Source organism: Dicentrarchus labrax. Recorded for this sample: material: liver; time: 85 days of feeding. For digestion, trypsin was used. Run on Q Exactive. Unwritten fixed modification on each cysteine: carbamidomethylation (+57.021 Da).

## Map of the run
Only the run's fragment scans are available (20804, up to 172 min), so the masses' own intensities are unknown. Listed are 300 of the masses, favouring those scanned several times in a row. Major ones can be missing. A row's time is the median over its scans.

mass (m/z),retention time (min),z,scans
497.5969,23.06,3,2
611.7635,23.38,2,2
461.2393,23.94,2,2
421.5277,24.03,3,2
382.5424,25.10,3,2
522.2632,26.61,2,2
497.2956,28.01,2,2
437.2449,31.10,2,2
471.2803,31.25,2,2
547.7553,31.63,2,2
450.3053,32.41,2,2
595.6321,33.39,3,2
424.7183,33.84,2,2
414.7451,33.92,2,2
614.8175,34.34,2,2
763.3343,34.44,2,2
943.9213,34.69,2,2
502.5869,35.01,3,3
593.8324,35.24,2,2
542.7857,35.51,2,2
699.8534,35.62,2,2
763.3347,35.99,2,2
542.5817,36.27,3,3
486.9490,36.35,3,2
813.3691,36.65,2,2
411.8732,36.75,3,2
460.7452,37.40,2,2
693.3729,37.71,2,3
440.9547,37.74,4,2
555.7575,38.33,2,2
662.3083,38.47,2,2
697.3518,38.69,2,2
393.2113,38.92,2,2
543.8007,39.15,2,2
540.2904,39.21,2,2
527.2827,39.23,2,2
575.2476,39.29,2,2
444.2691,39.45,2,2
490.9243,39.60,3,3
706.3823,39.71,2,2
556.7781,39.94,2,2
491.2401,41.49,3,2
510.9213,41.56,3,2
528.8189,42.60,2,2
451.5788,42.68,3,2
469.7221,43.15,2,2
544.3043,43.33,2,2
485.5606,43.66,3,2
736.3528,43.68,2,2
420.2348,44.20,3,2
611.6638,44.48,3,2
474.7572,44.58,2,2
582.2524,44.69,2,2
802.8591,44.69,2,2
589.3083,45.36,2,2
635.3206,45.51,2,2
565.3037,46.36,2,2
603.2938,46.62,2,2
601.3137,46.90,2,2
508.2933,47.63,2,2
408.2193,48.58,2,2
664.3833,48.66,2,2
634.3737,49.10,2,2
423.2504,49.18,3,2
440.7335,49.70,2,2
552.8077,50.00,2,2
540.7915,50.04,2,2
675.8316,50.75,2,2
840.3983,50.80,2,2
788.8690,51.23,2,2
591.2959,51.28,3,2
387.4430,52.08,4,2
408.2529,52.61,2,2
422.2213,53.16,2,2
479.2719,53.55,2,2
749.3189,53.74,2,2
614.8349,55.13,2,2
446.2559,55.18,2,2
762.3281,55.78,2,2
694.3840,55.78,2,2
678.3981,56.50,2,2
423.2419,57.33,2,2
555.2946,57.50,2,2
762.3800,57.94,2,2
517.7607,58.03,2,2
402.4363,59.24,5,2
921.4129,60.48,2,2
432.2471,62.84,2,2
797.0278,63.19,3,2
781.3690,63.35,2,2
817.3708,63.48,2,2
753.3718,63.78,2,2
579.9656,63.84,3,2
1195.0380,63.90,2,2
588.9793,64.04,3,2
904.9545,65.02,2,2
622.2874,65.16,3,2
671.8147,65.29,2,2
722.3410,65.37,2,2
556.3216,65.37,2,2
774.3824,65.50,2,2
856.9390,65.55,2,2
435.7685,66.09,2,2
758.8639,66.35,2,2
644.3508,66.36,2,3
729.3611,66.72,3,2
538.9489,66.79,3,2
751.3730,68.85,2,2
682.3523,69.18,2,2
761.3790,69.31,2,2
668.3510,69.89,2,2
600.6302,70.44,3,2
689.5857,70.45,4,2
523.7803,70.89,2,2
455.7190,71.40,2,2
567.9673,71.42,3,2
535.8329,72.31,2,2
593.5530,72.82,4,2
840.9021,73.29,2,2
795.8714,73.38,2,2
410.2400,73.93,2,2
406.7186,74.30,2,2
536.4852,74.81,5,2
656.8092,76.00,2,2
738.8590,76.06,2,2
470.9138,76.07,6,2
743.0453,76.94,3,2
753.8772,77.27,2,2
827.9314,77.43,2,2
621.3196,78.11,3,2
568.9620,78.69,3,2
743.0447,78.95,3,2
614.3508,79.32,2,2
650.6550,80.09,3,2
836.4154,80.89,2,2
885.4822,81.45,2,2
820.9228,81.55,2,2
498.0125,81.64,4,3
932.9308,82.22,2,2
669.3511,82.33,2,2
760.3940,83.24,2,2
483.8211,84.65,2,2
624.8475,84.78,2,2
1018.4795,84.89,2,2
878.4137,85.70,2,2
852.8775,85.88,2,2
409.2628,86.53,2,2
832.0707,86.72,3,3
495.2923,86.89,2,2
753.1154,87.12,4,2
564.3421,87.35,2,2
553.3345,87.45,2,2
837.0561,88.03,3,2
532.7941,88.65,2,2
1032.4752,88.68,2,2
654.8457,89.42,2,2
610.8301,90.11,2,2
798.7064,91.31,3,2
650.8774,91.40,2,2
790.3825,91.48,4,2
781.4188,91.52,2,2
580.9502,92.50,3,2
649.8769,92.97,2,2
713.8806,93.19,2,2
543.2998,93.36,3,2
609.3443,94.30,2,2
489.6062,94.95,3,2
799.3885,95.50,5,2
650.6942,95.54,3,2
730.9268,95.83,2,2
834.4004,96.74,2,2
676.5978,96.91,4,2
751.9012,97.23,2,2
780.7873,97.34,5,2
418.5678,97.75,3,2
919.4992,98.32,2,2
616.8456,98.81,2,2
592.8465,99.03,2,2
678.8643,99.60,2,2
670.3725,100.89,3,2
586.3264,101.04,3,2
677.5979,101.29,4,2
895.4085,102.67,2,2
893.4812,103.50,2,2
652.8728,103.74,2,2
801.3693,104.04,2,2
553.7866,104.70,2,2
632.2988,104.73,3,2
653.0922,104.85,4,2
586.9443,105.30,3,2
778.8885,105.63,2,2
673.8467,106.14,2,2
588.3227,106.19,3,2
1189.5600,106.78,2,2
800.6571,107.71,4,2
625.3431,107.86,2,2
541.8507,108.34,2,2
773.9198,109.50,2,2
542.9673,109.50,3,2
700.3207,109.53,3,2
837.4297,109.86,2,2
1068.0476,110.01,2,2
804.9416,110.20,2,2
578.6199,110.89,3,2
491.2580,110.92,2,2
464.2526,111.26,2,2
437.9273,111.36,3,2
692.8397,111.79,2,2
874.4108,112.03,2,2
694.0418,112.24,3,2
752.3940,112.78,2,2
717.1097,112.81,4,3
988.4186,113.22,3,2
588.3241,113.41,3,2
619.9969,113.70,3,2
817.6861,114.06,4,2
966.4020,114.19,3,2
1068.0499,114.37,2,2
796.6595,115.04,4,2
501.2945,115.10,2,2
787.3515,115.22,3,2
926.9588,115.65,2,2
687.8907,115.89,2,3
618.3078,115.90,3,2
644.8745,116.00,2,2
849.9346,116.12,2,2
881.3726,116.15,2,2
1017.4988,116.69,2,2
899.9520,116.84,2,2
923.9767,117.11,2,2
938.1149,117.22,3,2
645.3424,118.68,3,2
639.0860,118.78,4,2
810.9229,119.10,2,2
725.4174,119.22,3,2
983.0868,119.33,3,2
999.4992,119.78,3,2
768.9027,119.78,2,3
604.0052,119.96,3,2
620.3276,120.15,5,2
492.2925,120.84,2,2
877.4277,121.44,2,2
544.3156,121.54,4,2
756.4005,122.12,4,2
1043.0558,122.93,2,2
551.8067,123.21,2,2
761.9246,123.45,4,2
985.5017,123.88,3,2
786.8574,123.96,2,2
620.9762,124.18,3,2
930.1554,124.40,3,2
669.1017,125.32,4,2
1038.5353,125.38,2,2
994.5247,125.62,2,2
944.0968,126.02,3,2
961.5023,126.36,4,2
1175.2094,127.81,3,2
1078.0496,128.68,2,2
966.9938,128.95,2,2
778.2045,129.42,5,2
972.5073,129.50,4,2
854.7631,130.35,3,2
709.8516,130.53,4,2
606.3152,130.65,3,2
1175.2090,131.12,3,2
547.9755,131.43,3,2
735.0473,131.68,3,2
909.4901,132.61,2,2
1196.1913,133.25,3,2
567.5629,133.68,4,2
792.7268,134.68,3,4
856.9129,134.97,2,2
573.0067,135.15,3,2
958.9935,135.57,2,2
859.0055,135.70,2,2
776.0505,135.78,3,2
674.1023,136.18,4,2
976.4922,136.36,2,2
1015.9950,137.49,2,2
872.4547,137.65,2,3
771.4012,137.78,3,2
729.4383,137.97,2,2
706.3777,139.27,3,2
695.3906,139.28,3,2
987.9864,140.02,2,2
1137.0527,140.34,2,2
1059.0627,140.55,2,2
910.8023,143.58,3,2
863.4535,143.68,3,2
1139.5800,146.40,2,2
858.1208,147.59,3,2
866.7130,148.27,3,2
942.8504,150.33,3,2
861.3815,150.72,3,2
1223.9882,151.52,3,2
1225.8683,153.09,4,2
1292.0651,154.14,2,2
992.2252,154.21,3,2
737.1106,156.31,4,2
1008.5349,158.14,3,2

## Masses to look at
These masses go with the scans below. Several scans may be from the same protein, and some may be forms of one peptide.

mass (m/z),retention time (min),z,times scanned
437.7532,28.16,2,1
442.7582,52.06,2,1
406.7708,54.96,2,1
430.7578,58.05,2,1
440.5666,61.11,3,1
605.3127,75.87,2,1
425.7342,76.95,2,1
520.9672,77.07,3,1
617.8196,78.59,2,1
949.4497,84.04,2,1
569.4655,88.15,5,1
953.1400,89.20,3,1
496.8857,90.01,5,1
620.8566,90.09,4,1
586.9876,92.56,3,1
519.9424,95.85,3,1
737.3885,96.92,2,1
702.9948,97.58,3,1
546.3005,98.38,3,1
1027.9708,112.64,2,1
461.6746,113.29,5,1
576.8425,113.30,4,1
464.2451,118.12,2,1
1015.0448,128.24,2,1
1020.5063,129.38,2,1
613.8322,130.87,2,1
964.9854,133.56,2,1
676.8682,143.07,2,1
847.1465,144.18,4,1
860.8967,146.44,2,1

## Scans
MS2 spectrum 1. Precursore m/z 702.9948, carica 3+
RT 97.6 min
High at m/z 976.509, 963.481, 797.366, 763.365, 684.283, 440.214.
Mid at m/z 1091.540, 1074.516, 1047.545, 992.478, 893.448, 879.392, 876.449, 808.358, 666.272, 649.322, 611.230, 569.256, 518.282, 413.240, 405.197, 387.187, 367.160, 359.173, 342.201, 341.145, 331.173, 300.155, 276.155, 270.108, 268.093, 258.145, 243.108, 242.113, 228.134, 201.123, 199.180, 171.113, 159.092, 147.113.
Best match: EKDKTDGEENSEQIVEEK
Conf.: medium
Peak identities:
- y(3)-18, 387.187
- b(2), 258.145
- y(2), 276.155
- b(6)(2+), 359.173
- y(3), 405.197
- y(1), 147.113

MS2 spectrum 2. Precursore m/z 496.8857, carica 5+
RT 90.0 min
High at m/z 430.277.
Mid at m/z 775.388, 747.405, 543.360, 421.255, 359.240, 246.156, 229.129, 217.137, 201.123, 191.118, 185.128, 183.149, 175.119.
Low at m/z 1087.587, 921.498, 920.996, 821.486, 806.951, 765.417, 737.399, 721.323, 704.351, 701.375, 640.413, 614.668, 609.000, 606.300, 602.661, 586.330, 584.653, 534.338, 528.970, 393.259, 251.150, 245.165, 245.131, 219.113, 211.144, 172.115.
Best match: LGIHISLSHEKEPLGTAGPLALAR
Conf.: fairly high
Peak identities:
- y(4), 430.277
- y(3), 359.240
- y(2), 246.156
- y(1), 175.119
- y(5), 543.360
- internal-PL-28, 183.149
- y(2)-17, 229.129
- b(4), 421.255
- internal-IS, 201.123
- internal-LA, 185.128
- b(5), 534.338
- b(18)(2+) M+1, 921.498
- b(8), 821.486
- a(4), 393.259
- b(10), 1087.587
- internal-PL, 211.144
- internal-IH, 251.150
- b(18)(2+), 920.996
- y(6), 640.413

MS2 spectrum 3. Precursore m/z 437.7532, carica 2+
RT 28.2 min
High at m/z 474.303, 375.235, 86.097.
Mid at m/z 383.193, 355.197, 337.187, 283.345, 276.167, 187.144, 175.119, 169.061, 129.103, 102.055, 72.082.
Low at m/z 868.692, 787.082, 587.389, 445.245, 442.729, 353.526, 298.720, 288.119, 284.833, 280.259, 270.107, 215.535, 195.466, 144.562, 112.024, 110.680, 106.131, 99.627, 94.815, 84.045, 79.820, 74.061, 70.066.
Best match: EGTIVVTR
Conf.: high
Peak identities:
- imm(L/I), 86.097
- y(4), 474.303
- y(3), 375.235
- imm(V), 72.082
- y(1), 175.119
- y(2), 276.167
- b(4)-18, 383.193
- a(1), 102.055
- b(2)-18, 169.061
- b(3), 288.119
- imm(T), 74.061
- b(3)-18, 270.107
- imm(E-18), 84.045
- y(5), 587.389

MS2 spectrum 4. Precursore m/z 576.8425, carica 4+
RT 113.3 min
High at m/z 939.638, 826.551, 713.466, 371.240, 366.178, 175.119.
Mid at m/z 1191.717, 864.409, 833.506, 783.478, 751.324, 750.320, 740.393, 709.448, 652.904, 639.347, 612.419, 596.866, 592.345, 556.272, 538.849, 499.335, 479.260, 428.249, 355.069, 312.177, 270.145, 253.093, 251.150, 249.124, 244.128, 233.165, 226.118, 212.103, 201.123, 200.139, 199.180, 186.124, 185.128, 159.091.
Best match: ALKDPNTFLIDHLLTLKPVR
Conf.: high
Peak identities:
- y(7), 826.551
- y(6), 713.466
- y(3), 371.240
- internal-IDH, 366.178
- y(8), 939.638
- y(1), 175.119
- internal-DH, 253.093
- b(4), 428.249
- y(11)(2+), 652.904
- y(4), 499.335
- y(12)(2+), 709.448
- b(7), 740.393
- internal-LIDH, 479.260
- b(2), 185.128
- y(5), 612.419
- internal-PN, 212.103
- y(10), 1191.717
- internal-HL, 251.150
- b(6), 639.347
- internal-TF, 249.124
- y(14)(2+), 833.506
- y(3)(2+), 186.124
- y(9)(2+), 538.849
- internal-KD, 244.128

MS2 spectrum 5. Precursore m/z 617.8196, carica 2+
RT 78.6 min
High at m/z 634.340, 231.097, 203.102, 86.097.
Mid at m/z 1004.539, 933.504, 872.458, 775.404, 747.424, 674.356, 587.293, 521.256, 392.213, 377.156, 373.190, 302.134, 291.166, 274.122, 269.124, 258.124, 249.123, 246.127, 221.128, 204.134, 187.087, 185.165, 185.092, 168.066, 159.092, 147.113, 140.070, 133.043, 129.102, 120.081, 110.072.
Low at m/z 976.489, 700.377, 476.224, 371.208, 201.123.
Best match: TEAWLLETSGK
Conf.: high
Peak identities:
- b(2), 231.097
- a(2), 203.102
- imm(L/I), 86.097
- y(6), 634.340
- y(7), 747.424
- b(3), 302.134
- imm(W), 159.092
- y(4), 392.213
- y(1)-18, 129.102
- y(5), 521.256
- y(9), 1004.539
- y(2), 204.134
- internal-AW, 258.124
- y(8), 933.504
- y(1), 147.113
- y(3), 291.166
- internal-AWL, 371.208

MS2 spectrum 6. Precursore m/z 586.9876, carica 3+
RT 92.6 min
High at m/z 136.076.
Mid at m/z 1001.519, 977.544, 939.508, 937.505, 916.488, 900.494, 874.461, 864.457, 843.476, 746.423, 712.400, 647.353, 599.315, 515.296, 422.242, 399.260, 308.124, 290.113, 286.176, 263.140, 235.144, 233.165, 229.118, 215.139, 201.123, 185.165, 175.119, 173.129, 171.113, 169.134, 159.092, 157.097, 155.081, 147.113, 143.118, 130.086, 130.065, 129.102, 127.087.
Best match: IAREEIFGPVQQIMK
Conf.: fairly high
Peak identities:
- b(5), 599.315
- y(1), 147.113
- y(1)-18, 129.102
- b(6), 712.400
- b(8), 916.488
- y(1)-17, 130.086
- y(7), 843.476
- y(8), 900.494
- y(5), 647.353
- y(6), 746.423
- y(7)(2+), 422.242

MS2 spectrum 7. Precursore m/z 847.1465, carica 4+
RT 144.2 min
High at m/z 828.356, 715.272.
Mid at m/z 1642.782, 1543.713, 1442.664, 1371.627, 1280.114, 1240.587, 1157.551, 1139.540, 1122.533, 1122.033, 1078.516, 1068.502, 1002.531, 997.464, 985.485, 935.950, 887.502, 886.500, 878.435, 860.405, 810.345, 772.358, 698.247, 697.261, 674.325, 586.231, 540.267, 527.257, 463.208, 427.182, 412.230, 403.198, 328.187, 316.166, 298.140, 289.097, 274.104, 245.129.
Best match: QCPAEELPFASGEVDLVTAMTAAHWFDHQK
Conf.: high
Peak identities:
- b(7), 828.356
- b(6), 715.272
- y(13), 1543.713
- internal-PAEE, 427.182
- internal-PF, 245.129
- internal-PAE, 298.140
- internal-PFA, 316.166
- y(3), 412.230
- b(7)-18, 810.345
- y(20)(2+) M+1, 1122.533
- internal-PAEEL, 540.267
- y(7), 997.464
- y(10), 1240.587
- y(11), 1371.627
- y(8), 1068.502
- y(6), 860.405
- b(6)-18, 697.261
- y(12), 1442.664
- y(16)(2+), 935.950
- y(20)(2+), 1122.033
- internal-SGE, 274.104
- b(2), 289.097
- y(19)(2+), 1078.516
- y(13)(2+), 772.358
- y(5), 674.325
- y(9), 1139.540
- b(6)-17, 698.247
- b(5), 586.231
- y(14), 1642.782
- y(17)(2+), 985.485
- y(21)(2+), 1157.551
- y(15)(2+), 878.435
- internal-PFAS, 403.198
- y(4), 527.257
- internal-VDL, 328.187

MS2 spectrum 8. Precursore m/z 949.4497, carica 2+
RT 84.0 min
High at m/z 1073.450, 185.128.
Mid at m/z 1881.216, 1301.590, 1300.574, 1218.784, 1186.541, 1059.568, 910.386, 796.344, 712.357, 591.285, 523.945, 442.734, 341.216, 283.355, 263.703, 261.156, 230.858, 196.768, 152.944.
Best match: LALDGQNIYNSCCTLR
Conf.: fairly high
Peak identities:
- y(8), 1073.450
- b(2), 185.128
- y(7), 910.386
- y(6), 796.344
- b(7), 712.357
- y(10), 1300.574
- y(9), 1186.541

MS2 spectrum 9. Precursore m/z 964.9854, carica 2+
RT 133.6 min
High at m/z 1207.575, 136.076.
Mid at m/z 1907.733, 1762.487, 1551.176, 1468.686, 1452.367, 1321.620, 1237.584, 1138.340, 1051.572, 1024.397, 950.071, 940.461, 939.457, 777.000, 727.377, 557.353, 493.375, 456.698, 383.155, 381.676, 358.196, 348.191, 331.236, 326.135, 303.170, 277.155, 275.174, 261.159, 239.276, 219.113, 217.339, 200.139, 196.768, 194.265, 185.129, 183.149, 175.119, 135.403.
Best match: LAYLFNPGNPDIFYER
Conf.: high
Peak identities:
- y(10), 1207.575
- imm(Y), 136.076
- y(12), 1468.686
- b(3), 348.191
- y(5), 727.377
- y(11), 1321.620
- y(7) M+1, 940.461
- y(7), 939.457
- b(2), 185.129
- internal-YL, 277.155
- y(1), 175.119
- internal-LF, 261.159

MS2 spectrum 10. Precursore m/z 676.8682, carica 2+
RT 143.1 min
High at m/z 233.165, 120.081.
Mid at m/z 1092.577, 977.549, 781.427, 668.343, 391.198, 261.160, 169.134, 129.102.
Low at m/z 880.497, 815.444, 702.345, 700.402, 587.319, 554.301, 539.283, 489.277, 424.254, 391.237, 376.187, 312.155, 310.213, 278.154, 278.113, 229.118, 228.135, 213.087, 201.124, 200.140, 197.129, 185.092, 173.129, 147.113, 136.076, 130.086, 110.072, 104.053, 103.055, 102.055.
Best match: FLDPVLNYLMK
Conf.: high
Peak identities:
- imm(F), 120.081
- a(2), 233.165
- y(8), 977.549
- y(6), 781.427
- b(2), 261.160
- y(1)-18, 129.102
- y(9), 1092.577
- y(5), 668.343
- internal-PV-28, 169.134
- internal-LNY, 391.198
- b(3), 376.187
- internal-PV, 197.129
- y(1), 147.113
- y(7), 880.497
- y(8)(2+), 489.277
- imm(Y), 136.076
- y(2), 278.154
- internal-DPV, 312.155
- y(4), 554.301
- internal-DP, 213.087
- internal-PVLNY, 587.319
- internal-LN-28, 200.140
- internal-PVLNYL, 700.402
- internal-DP-28, 185.092
- y(1)-17, 130.086
- internal-PVLN, 424.254
- internal-PVL, 310.213
- y(3), 391.237
- internal-LN, 228.135
- internal-LD-28, 201.124
- internal-NY, 278.113
- imm(M), 104.053
- internal-LD, 229.118

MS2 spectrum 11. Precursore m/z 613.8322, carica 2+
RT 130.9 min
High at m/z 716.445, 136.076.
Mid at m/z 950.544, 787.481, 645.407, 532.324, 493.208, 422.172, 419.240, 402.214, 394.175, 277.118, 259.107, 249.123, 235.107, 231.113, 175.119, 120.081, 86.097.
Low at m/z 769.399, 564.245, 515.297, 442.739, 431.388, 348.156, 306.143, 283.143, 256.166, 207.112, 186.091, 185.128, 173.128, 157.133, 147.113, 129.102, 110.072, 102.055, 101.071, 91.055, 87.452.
Best match: EFYAALLPFR
Conf.: high
Peak identities:
- imm(Y), 136.076
- y(6), 716.445
- y(3), 419.240
- y(7), 787.481
- a(2), 249.123
- y(5), 645.407
- y(4), 532.324
- imm(F), 120.081
- y(8), 950.544
- imm(L/I), 86.097
- b(2), 277.118
- y(3)-17, 402.214
- b(3)-18, 422.172
- b(4)-18, 493.208
- y(1), 175.119
- internal-YA, 235.107
- b(2)-18, 259.107
- internal-YA-28, 207.112
- internal-AAL, 256.166
- internal-YAA, 306.143
- b(5)-18, 564.245
- internal-AL, 185.128
- y(4)-17, 515.297
- a(1), 102.055
- internal-AL-28, 157.133

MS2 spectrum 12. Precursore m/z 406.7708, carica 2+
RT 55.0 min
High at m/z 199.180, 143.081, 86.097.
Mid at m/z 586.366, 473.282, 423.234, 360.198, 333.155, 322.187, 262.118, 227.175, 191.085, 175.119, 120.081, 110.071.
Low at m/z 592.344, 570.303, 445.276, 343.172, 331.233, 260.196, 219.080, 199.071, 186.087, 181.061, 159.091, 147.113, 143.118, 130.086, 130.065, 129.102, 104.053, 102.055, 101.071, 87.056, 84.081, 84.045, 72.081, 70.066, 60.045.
Best match: LIILANR
Conf.: high
Peak identities:
- imm(L/I), 86.097
- a(2), 199.180
- y(5), 586.366
- b(2), 227.175
- y(4), 473.282
- y(1), 175.119
- y(3), 360.198
- imm(N), 87.056
- internal-AN, 186.087
- y(3)-17, 343.172

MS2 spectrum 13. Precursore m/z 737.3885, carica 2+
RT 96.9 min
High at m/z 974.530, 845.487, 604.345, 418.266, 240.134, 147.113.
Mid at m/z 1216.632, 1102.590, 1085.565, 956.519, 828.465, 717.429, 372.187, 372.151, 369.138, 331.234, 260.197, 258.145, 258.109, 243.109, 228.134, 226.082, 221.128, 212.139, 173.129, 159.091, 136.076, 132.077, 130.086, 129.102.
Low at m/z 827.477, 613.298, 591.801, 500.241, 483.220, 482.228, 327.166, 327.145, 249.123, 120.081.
Best match: GSINQEQLWSALK
Conf.: high
Peak identities:
- y(4), 418.266
- y(5), 604.345
- y(8), 974.530
- y(1), 147.113
- y(7), 845.487
- b(3)-18, 240.134
- y(6), 717.429
- y(2), 260.197
- y(10), 1216.632
- y(1)-18, 129.102
- y(3), 331.234
- internal-IN, 228.134
- internal-NQ, 243.109
- y(9), 1102.590
- y(1)-17, 130.086
- y(7)-17, 828.465
- y(9)-17, 1085.565
- imm(W), 159.091
- b(4), 372.187
- b(3), 258.145
- internal-QE, 258.109
- internal-NQE, 372.151
- y(8)-18, 956.519
- b(5)-17, 483.220
- b(5), 500.241
- y(7)-18, 827.477

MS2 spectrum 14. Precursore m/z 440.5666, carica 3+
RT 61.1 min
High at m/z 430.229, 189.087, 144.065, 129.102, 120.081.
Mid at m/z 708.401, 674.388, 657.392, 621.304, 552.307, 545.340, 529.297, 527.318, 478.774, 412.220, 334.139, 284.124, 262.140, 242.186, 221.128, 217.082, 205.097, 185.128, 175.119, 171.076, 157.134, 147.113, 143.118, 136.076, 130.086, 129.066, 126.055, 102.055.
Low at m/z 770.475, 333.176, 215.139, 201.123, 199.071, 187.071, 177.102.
Best match: DTFGELKVPADK
Conf.: high
Peak identities:
- imm(F), 120.081
- y(4), 430.229
- y(1)-18, 129.102
- a(2), 189.087
- y(1), 147.113
- y(5), 529.297
- y(2), 262.140
- y(6), 657.392
- y(1)-17, 130.086
- b(2), 217.082
- y(10)(2+), 552.307
- internal-FGE, 334.139
- y(9)(2+), 478.774
- internal-FG, 205.097
- internal-PAD, 284.124
- internal-LK, 242.186
- imm(E), 102.055
- y(4)-18, 412.220
- b(2)-18, 199.071
- internal-GE, 187.071
- y(3), 333.176
- internal-FG-28, 177.102
- y(7), 770.475

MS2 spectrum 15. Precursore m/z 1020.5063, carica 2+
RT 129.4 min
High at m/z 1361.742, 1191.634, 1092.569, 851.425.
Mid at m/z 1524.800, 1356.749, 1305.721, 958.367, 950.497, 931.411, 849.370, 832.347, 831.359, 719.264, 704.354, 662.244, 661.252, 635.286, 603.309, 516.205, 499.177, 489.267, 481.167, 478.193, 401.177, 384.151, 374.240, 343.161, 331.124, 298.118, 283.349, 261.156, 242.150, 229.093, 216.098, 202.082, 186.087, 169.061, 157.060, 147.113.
Best match: ANNTDYGLVAAVFTNDINK
Conf.: high
Peak identities:
- y(10), 1092.569
- y(11), 1191.634
- y(7), 851.425
- y(13), 1361.742
- y(6), 704.354
- y(8), 950.497
- y(2), 261.156
- internal-NTD, 331.124
- internal-NT, 216.098
- b(2), 186.087
- b(6)-18, 661.252
- y(5), 603.309
- b(4), 401.177
- b(5), 516.205
- internal-FTND, 478.193
- y(3), 374.240
- y(14), 1524.800
- b(8)-17, 832.347
- b(9)-17, 931.411
- b(4)-17, 384.151
- b(8)-18, 831.359
- internal-NN, 229.093
- b(6)-17, 662.244
- b(7)-17, 719.264
- y(1), 147.113
- y(4), 489.267
- internal-VAA, 242.150
- b(8), 849.370
- b(5)-17, 499.177
- b(2)-17, 169.061
- internal-NDI, 343.161

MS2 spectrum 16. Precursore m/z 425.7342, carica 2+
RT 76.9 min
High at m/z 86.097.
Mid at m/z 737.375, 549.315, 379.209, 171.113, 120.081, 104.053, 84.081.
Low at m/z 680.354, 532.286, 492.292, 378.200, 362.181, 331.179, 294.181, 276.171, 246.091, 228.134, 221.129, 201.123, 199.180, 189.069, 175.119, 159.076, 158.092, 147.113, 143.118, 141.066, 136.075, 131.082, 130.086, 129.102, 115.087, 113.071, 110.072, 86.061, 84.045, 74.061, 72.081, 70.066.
Best match: LGMGLGFR
Conf.: high
Peak identities:
- imm(L/I), 86.097
- imm(M), 104.053
- y(5), 549.315
- y(7), 737.375
- imm(F), 120.081
- b(2), 171.113
- y(3), 379.209
- y(1), 175.119
- y(6), 680.354
- y(4), 492.292
- a(2), 143.118
- internal-GM, 189.069
- y(3)-17, 362.181
- internal-GLG, 228.134
- y(1)-17, 158.092
- internal-GMG, 246.091
- y(5)-17, 532.286

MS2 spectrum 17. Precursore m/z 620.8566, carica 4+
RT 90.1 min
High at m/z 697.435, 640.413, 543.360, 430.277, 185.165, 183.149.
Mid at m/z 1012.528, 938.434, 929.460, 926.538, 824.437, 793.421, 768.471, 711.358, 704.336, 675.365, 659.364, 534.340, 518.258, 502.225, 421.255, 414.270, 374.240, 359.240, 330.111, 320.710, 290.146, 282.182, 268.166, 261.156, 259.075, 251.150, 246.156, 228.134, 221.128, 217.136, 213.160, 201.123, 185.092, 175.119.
The same neutral mass as scan 2, in a different charge state and at about the same time. The peaks in common include that scan's b(4), b(5), y(1), y(2), y(3), y(4), y(5) and y(6).
Best match: LGIHISLSHEKEPLGTAGPLALAR
Conf.: fairly high
Peak identities:
- y(4), 430.277
- y(7), 697.435
- y(6), 640.413
- y(5), 543.360
- y(1), 175.119
- y(6)(2+), 320.710
- b(4), 421.255
- y(8), 768.471
- y(3), 359.240
- internal-IH, 251.150
- b(5), 534.340
- y(2), 246.156
- internal-IS, 201.123
- internal-PLG, 268.166
- internal-PLA, 282.182
- y(10), 926.538

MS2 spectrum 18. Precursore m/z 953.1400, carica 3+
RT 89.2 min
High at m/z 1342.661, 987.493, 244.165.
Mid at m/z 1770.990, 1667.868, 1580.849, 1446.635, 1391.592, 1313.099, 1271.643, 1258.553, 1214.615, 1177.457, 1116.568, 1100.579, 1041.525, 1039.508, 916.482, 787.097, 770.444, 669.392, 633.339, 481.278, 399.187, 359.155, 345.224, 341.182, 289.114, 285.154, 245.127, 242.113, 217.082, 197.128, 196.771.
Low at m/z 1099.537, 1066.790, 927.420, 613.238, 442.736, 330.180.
Best match: unknown

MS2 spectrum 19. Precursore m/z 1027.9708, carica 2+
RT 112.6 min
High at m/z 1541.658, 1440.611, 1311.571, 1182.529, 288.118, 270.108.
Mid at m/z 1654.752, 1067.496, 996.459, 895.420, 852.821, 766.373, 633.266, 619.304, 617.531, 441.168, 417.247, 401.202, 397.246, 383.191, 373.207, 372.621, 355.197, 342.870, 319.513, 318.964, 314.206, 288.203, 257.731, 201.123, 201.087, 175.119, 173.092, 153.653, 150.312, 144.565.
Best match: AESLLTEEDATEFSDELR
Conf.: high
Peak identities:
- y(13), 1541.658
- y(10), 1182.529
- y(11), 1311.571
- b(3)-18, 270.108
- y(12), 1440.611
- b(3), 288.118
- y(14), 1654.752
- b(2), 201.087
- b(4)-18, 383.191
- y(5), 619.304
- y(3), 417.247
- y(8), 996.459
- y(9), 1067.496
- y(7), 895.420
- y(6), 766.373
- y(2), 288.203
- internal-SL, 201.123
- a(2), 173.092
- b(4), 401.202
- a(4), 373.207
- y(1), 175.119
- internal-SLL, 314.206

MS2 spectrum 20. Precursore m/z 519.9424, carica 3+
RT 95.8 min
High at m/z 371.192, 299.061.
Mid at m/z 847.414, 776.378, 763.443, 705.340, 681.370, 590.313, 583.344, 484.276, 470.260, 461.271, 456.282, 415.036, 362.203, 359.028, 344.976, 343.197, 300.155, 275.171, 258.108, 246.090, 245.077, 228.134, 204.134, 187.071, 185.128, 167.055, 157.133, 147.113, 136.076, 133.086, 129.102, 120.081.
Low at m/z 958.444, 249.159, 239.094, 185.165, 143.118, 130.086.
Best match: IADAIVQAADEVSAGK
Conf.: high
Peak identities:
- b(4), 371.192
- y(4), 362.203
- b(5), 484.276
- b(3), 300.155
- y(9), 847.414
- y(7), 705.340
- y(8), 776.378
- y(5), 461.271
- internal-ADA, 258.108
- a(4), 343.197
- b(2), 185.128
- a(2), 157.133
- y(2), 204.134
- y(1)-18, 129.102
- y(3), 275.171
- y(6), 590.313
- internal-VQ, 228.134
- a(5), 456.282
- y(1), 147.113
- internal-DE, 245.077
- internal-AD, 187.071
- b(6), 583.344
- y(10)-17, 958.444
- y(1)-17, 130.086

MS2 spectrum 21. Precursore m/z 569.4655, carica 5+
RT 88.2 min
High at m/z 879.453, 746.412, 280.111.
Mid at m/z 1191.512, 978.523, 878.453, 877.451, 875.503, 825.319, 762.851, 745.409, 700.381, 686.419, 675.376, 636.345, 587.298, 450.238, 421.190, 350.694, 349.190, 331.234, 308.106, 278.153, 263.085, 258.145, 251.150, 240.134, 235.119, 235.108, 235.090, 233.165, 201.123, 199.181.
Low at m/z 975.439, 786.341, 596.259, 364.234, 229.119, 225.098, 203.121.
Best match: CFLIHSGVEEFPHVTDCDLHTAMK
Conf.: fairly high
Peak identities:
- a(2), 280.111
- b(3), 421.190
- y(5), 587.298
- y(4), 450.238
- b(2), 308.106
- y(10), 1191.512
- y(6), 700.381
- y(2), 278.153
- y(6)(2+), 350.694
- y(13)(2+), 762.851
- y(3), 349.190
- y(8), 975.439
- y(10)(2+), 596.259
- internal-LIH, 364.234

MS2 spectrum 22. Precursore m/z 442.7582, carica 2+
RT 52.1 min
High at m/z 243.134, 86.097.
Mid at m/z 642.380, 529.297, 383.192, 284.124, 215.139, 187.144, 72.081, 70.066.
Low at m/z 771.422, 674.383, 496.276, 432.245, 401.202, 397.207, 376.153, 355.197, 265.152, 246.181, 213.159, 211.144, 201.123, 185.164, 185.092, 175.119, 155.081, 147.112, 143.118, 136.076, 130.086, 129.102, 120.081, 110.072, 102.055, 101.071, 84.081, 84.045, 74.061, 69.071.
Best match: IEIPGEVK
Conf.: fairly high
Peak identities:
- imm(L/I), 86.097
- b(2), 243.134
- y(5), 529.297
- a(2), 215.139
- internal-PGE, 284.124
- imm(P), 70.066
- internal-PGEV, 383.192
- imm(V), 72.081
- y(6), 642.380
- y(2), 246.181
- y(1)-18, 129.102
- y(1), 147.112
- y(4), 432.245
- internal-PG, 155.081
- imm(K-17), 84.081
- y(1)-17, 130.086
- imm(E), 102.055
- y(7), 771.422
- internal-EIPG, 397.207
- y(5)(2+), 265.152
- imm(E-18), 84.045
- internal-IP, 211.144

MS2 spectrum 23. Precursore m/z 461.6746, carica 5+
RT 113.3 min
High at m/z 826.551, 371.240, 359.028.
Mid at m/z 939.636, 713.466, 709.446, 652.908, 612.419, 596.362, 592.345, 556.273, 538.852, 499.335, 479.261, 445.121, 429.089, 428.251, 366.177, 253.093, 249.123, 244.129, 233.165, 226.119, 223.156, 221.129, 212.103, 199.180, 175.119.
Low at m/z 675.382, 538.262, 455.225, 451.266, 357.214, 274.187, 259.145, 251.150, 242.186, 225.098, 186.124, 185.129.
Same neutral mass as scan 4, in a different charge state and at about the same time. The peaks in common include that scan's y(4), y(5), y(6), y(7), y(8), y(9)(2+), y(11)(2+) and y(12)(2+).
Best match: ALKDPNTFLIDHLLTLKPVR
Conf.: high
Peak identities:
- y(3), 371.240
- y(7), 826.551
- y(6), 713.466
- y(1), 175.119
- b(4), 428.251
- internal-IDH, 366.177
- y(4), 499.335
- y(8), 939.636
- internal-DH, 253.093
- y(10)(2+), 596.362
- internal-TF-28, 221.129
- y(11)(2+), 652.908
- y(12)(2+), 709.446
- y(5), 612.419
- internal-LIDH, 479.261
- y(9)(2+), 538.852
- internal-KD, 244.129
- internal-PN, 212.103
- internal-TF, 249.123
- internal-HL-28, 223.156
- b(2), 185.129
- internal-HL, 251.150
- internal-KDPN, 455.225
- y(2), 274.187
- internal-DH-28, 225.098
- internal-LKD, 357.214
- y(3)(2+), 186.124
- internal-LK, 242.186

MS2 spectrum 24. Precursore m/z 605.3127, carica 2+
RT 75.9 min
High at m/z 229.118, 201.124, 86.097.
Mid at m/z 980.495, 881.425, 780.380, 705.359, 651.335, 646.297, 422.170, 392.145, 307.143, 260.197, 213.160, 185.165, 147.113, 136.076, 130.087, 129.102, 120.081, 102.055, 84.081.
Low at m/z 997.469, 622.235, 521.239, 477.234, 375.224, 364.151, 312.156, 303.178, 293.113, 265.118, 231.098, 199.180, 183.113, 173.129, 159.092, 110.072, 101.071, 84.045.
Best match: LVYEALVDCK
Conf.: high
Peak identities:
- imm(L/I), 86.097
- a(2), 185.165
- imm(Y), 136.076
- y(1), 147.113
- y(1)-18, 129.102
- imm(E), 102.055
- imm(K-17), 84.081
- y(2), 307.143
- b(2), 213.160
- y(3), 422.170
- y(6), 705.359
- y(1)-17, 130.087
- imm(E-18), 84.045
- y(8), 997.469
- internal-YEAL, 477.234
- internal-YEA, 364.151
- y(4), 521.239

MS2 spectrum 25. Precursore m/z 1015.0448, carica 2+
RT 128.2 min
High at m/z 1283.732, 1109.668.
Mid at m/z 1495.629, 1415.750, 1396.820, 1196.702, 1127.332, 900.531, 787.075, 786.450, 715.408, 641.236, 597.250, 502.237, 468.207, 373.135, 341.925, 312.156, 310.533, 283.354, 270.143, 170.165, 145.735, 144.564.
Best match: ESSSLEISSPLLAGQILER
Conf.: fairly high
Peak identities:
- y(12), 1283.732
- y(10), 1109.668
- y(11), 1196.702
- y(13), 1396.820
- y(6), 715.408
- y(7), 786.450
- b(4)-18, 373.135

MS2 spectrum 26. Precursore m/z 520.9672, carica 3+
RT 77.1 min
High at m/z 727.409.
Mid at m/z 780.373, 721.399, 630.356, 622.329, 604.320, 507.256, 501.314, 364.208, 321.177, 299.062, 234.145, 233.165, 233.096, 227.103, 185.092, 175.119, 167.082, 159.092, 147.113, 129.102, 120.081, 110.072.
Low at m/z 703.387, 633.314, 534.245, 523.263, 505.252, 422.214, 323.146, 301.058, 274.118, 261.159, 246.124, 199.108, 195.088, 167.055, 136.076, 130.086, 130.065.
Best match: GHQVTVVIPEINVR
Conf.: high
Peak identities:
- y(6), 727.409
- y(4), 501.314
- b(6), 622.329
- b(7), 721.399
- b(6)-18, 604.320
- imm(H), 110.072
- y(5), 630.356
- y(6)(2+), 364.208
- internal-PE, 227.103
- y(1), 175.119
- b(3), 323.146
- internal-PE-28, 199.108
- b(7)-18, 703.387
- b(5)-18, 505.252
- b(5), 523.263
- b(4), 422.214
- b(2), 195.088

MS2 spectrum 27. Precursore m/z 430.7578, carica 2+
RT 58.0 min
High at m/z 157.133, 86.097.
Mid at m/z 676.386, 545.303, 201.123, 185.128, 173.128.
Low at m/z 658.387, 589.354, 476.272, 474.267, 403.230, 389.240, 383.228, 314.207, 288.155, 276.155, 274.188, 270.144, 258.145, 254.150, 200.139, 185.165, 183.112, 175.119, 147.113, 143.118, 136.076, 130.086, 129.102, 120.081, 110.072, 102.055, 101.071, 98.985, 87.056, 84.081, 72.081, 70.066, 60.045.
Best match: ALSLSLEK
Conf.: high
Peak identities:
- imm(L/I), 86.097
- a(2), 157.133
- internal-LS-28, 173.128
- internal-LS, 201.123
- b(2), 185.128
- y(6), 676.386
- y(4), 476.272
- y(2), 276.155
- y(1), 147.113
- y(1)-18, 129.102
- imm(K-17), 84.081
- y(2)-18, 258.145
- internal-SLS, 288.155
- internal-SLS-18, 270.144
- y(5), 589.354
- y(3), 389.240
- y(1)-17, 130.086
- internal-LSL, 314.207
- imm(S), 60.045
- internal-LS-18, 183.112
- b(3)-18, 254.150
- imm(E), 102.055

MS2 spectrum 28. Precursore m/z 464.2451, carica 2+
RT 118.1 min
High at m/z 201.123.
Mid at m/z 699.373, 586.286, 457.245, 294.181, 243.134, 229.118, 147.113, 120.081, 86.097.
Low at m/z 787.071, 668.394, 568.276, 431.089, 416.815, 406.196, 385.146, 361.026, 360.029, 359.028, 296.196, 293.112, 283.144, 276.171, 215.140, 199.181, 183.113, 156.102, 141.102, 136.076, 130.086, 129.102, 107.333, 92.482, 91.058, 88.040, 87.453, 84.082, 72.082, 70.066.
Best match: DLLEYFK
Conf.: high
Peak identities:
- a(2), 201.123
- imm(L/I), 86.097
- y(2), 294.181
- y(3), 457.245
- b(2), 229.118
- y(5), 699.373
- y(1), 147.113
- imm(F), 120.081
- y(4), 586.286
- internal-LE, 243.134
- internal-LEY, 406.196
- y(1)-18, 129.102
- imm(Y), 136.076
- imm(K-17), 84.082
- y(1)-17, 130.086
- y(4)-18, 568.276
- a(1), 88.040
- y(2)-18, 276.171
- internal-EY, 293.112
- internal-LE-28, 215.140

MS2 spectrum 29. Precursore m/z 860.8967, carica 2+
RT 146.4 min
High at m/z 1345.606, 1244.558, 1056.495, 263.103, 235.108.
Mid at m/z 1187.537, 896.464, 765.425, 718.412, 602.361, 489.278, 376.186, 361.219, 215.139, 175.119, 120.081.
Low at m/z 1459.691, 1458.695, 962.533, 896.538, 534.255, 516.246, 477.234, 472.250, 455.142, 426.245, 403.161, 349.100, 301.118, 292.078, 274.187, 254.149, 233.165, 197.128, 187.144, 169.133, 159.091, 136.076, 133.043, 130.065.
Best match: DFLTGMCMYLQSVR
Conf.: high
Peak identities:
- a(2), 235.108
- b(2), 263.103
- y(10), 1244.558
- y(8), 1056.495
- y(11), 1345.606
- y(6), 765.425
- y(7), 896.464
- y(5), 602.361
- imm(F), 120.081
- y(4), 489.278
- y(3), 361.219
- y(1), 175.119
- y(9), 1187.537
- b(3), 376.186
- internal-LT, 215.139
- y(2), 274.187
- b(5)-18, 516.246
- internal-MC, 292.078
- b(4), 477.234
- y(12) M+1, 1459.691
- imm(Y), 136.076
- y(12), 1458.695
- internal-LT-28, 187.144
- internal-GMC, 349.100
- b(5), 534.255
- internal-LT-18, 197.128
- internal-CMY, 455.142
- y(4)-17, 472.250
- imm(C(cam)), 133.043

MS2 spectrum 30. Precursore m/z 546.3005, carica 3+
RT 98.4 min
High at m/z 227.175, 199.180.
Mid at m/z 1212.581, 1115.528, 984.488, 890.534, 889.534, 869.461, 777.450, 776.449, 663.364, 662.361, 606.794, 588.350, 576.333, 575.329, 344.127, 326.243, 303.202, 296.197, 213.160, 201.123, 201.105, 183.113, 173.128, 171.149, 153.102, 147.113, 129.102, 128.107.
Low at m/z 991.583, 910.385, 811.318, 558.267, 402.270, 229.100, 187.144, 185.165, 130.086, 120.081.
Best match: LLVVPMDGSHWVGVK
Conf.: high
Peak identities:
- a(2), 199.180
- b(2), 227.175
- y(11)(2+), 606.794
- y(9), 984.488
- internal-PM-28, 201.105
- internal-VVP, 296.197
- y(10), 1115.528
- y(1), 147.113
- y(11), 1212.581
- y(8), 869.461
- b(3), 326.243
- y(1)-18, 129.102
- internal-PMD, 344.127
- y(3), 303.202
- internal-LV, 213.160
- y(5), 588.350
- y(1)-17, 130.086
- internal-PM, 229.100
- y(4), 402.270
- y(10)(2+), 558.267
- internal-LV-28, 185.165

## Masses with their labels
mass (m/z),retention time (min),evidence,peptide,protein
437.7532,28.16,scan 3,EGTIVVTR,gmppb
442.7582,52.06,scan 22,IEIPGEVK,"Aldehyde dehydrogenase 1 family, member A2 (A0A8C4GT73)"
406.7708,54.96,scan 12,LIILANR,jupa
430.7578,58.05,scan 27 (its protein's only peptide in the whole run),ALSLSLEK,Cystatin fetuin-B-type domain-containing protein (A0A8P4G3X5) (rests on one peptide)
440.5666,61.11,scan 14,DTFGELKVPADK,"Fumarate hydratase, mitochondrial (A0A8P4K5Y6)"
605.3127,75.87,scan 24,LVYEALVDCK,EIF3M
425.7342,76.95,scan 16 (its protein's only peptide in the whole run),LGMGLGFR,arfgap3 (rests on one peptide)
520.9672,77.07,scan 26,GHQVTVVIPEINVR,glucuronosyltransferase (A0A8P4GFE8)
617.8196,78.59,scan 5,TEAWLLETSGK,scrn3
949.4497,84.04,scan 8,LALDGQNIYNSCCTLR,RRM domain-containing protein (A0A8C4E3B1)
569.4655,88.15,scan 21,CFLIHSGVEEFPHVTDCDLHTAMK,allantoinase (A0A8P4GI96)
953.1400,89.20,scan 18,no label,-
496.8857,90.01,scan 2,LGIHISLSHEKEPLGTAGPLALAR,gmppb
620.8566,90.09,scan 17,LGIHISLSHEKEPLGTAGPLALAR,gmppb
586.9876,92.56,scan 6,IAREEIFGPVQQIMK,"Aldehyde dehydrogenase 1 family, member A2 (A0A8C4GT73)"
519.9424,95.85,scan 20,IADAIVQAADEVSAGK,"Fumarate hydratase, mitochondrial (A0A8P4K5Y6)"
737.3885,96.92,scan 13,GSINQEQLWSALK,allantoinase (A0A8P4GI96)
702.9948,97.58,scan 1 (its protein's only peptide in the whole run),EKDKTDGEENSEQIVEEK (uncertain),"LisH domain-containing protein (A0A8P4GNC7), if the peptide is right (rests on one peptide)"
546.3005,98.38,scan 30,LLVVPMDGSHWVGVK,glucuronosyltransferase (A0A8P4GFE8)
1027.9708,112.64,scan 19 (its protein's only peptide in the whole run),AESLLTEEDATEFSDELR,Uncharacterized protein (E6ZFI1) (rests on one peptide)
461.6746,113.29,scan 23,ALKDPNTFLIDHLLTLKPVR,EIF3M
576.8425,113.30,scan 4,ALKDPNTFLIDHLLTLKPVR,EIF3M
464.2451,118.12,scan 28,DLLEYFK,atl2
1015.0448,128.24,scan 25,ESSSLEISSPLLAGQILER,Conserved oligomeric Golgi complex subunit 2 (A0A8P4G6A3)
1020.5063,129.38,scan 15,ANNTDYGLVAAVFTNDINK,"Aldehyde dehydrogenase 1 family, member A2 (A0A8C4GT73)"
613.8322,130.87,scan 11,EFYAALLPFR,Si:ch211-93g23.2 (A0A8C4IUB3)
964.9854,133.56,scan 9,LAYLFNPGNPDIFYER,Conserved oligomeric Golgi complex subunit 2 (A0A8P4G6A3)
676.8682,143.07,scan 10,FLDPVLNYLMK,Transportin-3 (A0A8C4I2U3)
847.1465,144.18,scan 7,QCPAEELPFASGEVDLVTAMTAAHWFDHQK,Si:ch211-93g23.2 (A0A8C4IUB3)
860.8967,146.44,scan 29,DFLTGMCMYLQSVR,gmppb

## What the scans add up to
- Scans 2, 3, 17 and 29: 3 peptides of mannose-1-phosphate guanylyltransferase (gmppb, A0A8C4GGE3). These scans cover residues 73-96, 132-139 and 226-239 of its 362 residues.
- Scans 4, 23 and 24: 2 peptides of Eukaryotic translation initiation factor 3 subunit M (EIF3M, A0A8P4KPK7). These scans cover residues 187-196 and 231-250 of its 395 residues.
- Scans 6, 15 and 22: 3 peptides of Aldehyde dehydrogenase 1 family, member A2 (A0A8C4GT73). These scans cover residues 34-41, 441-455 and 466-484 of its 546 residues.
- Scans 7 and 11: 2 peptides of Si:ch211-93g23.2 (A0A8C4IUB3). These scans cover residues 91-120 and 161-170 of its 324 residues.
- Scans 9 and 25: 2 peptides of Conserved oligomeric Golgi complex subunit 2 (A0A8P4G6A3). These scans cover residues 149-167 and 323-338 of its 731 residues.
- Scans 13 and 21: 2 peptides of allantoinase (zgc:103559, A0A8P4GI96). These scans cover residues 154-177 and 292-304 of its 452 residues.
- Scans 14 and 20: 2 peptides of Fumarate hydratase, mitochondrial (fh, A0A8P4K5Y6). These scans cover residues 44-55 and 105-120 of its 499 residues.
- Scans 26 and 30: 2 peptides of glucuronosyltransferase (LOC127363941, A0A8P4GFE8). These scans cover residues 64-78 and 88-101 of its 557 residues.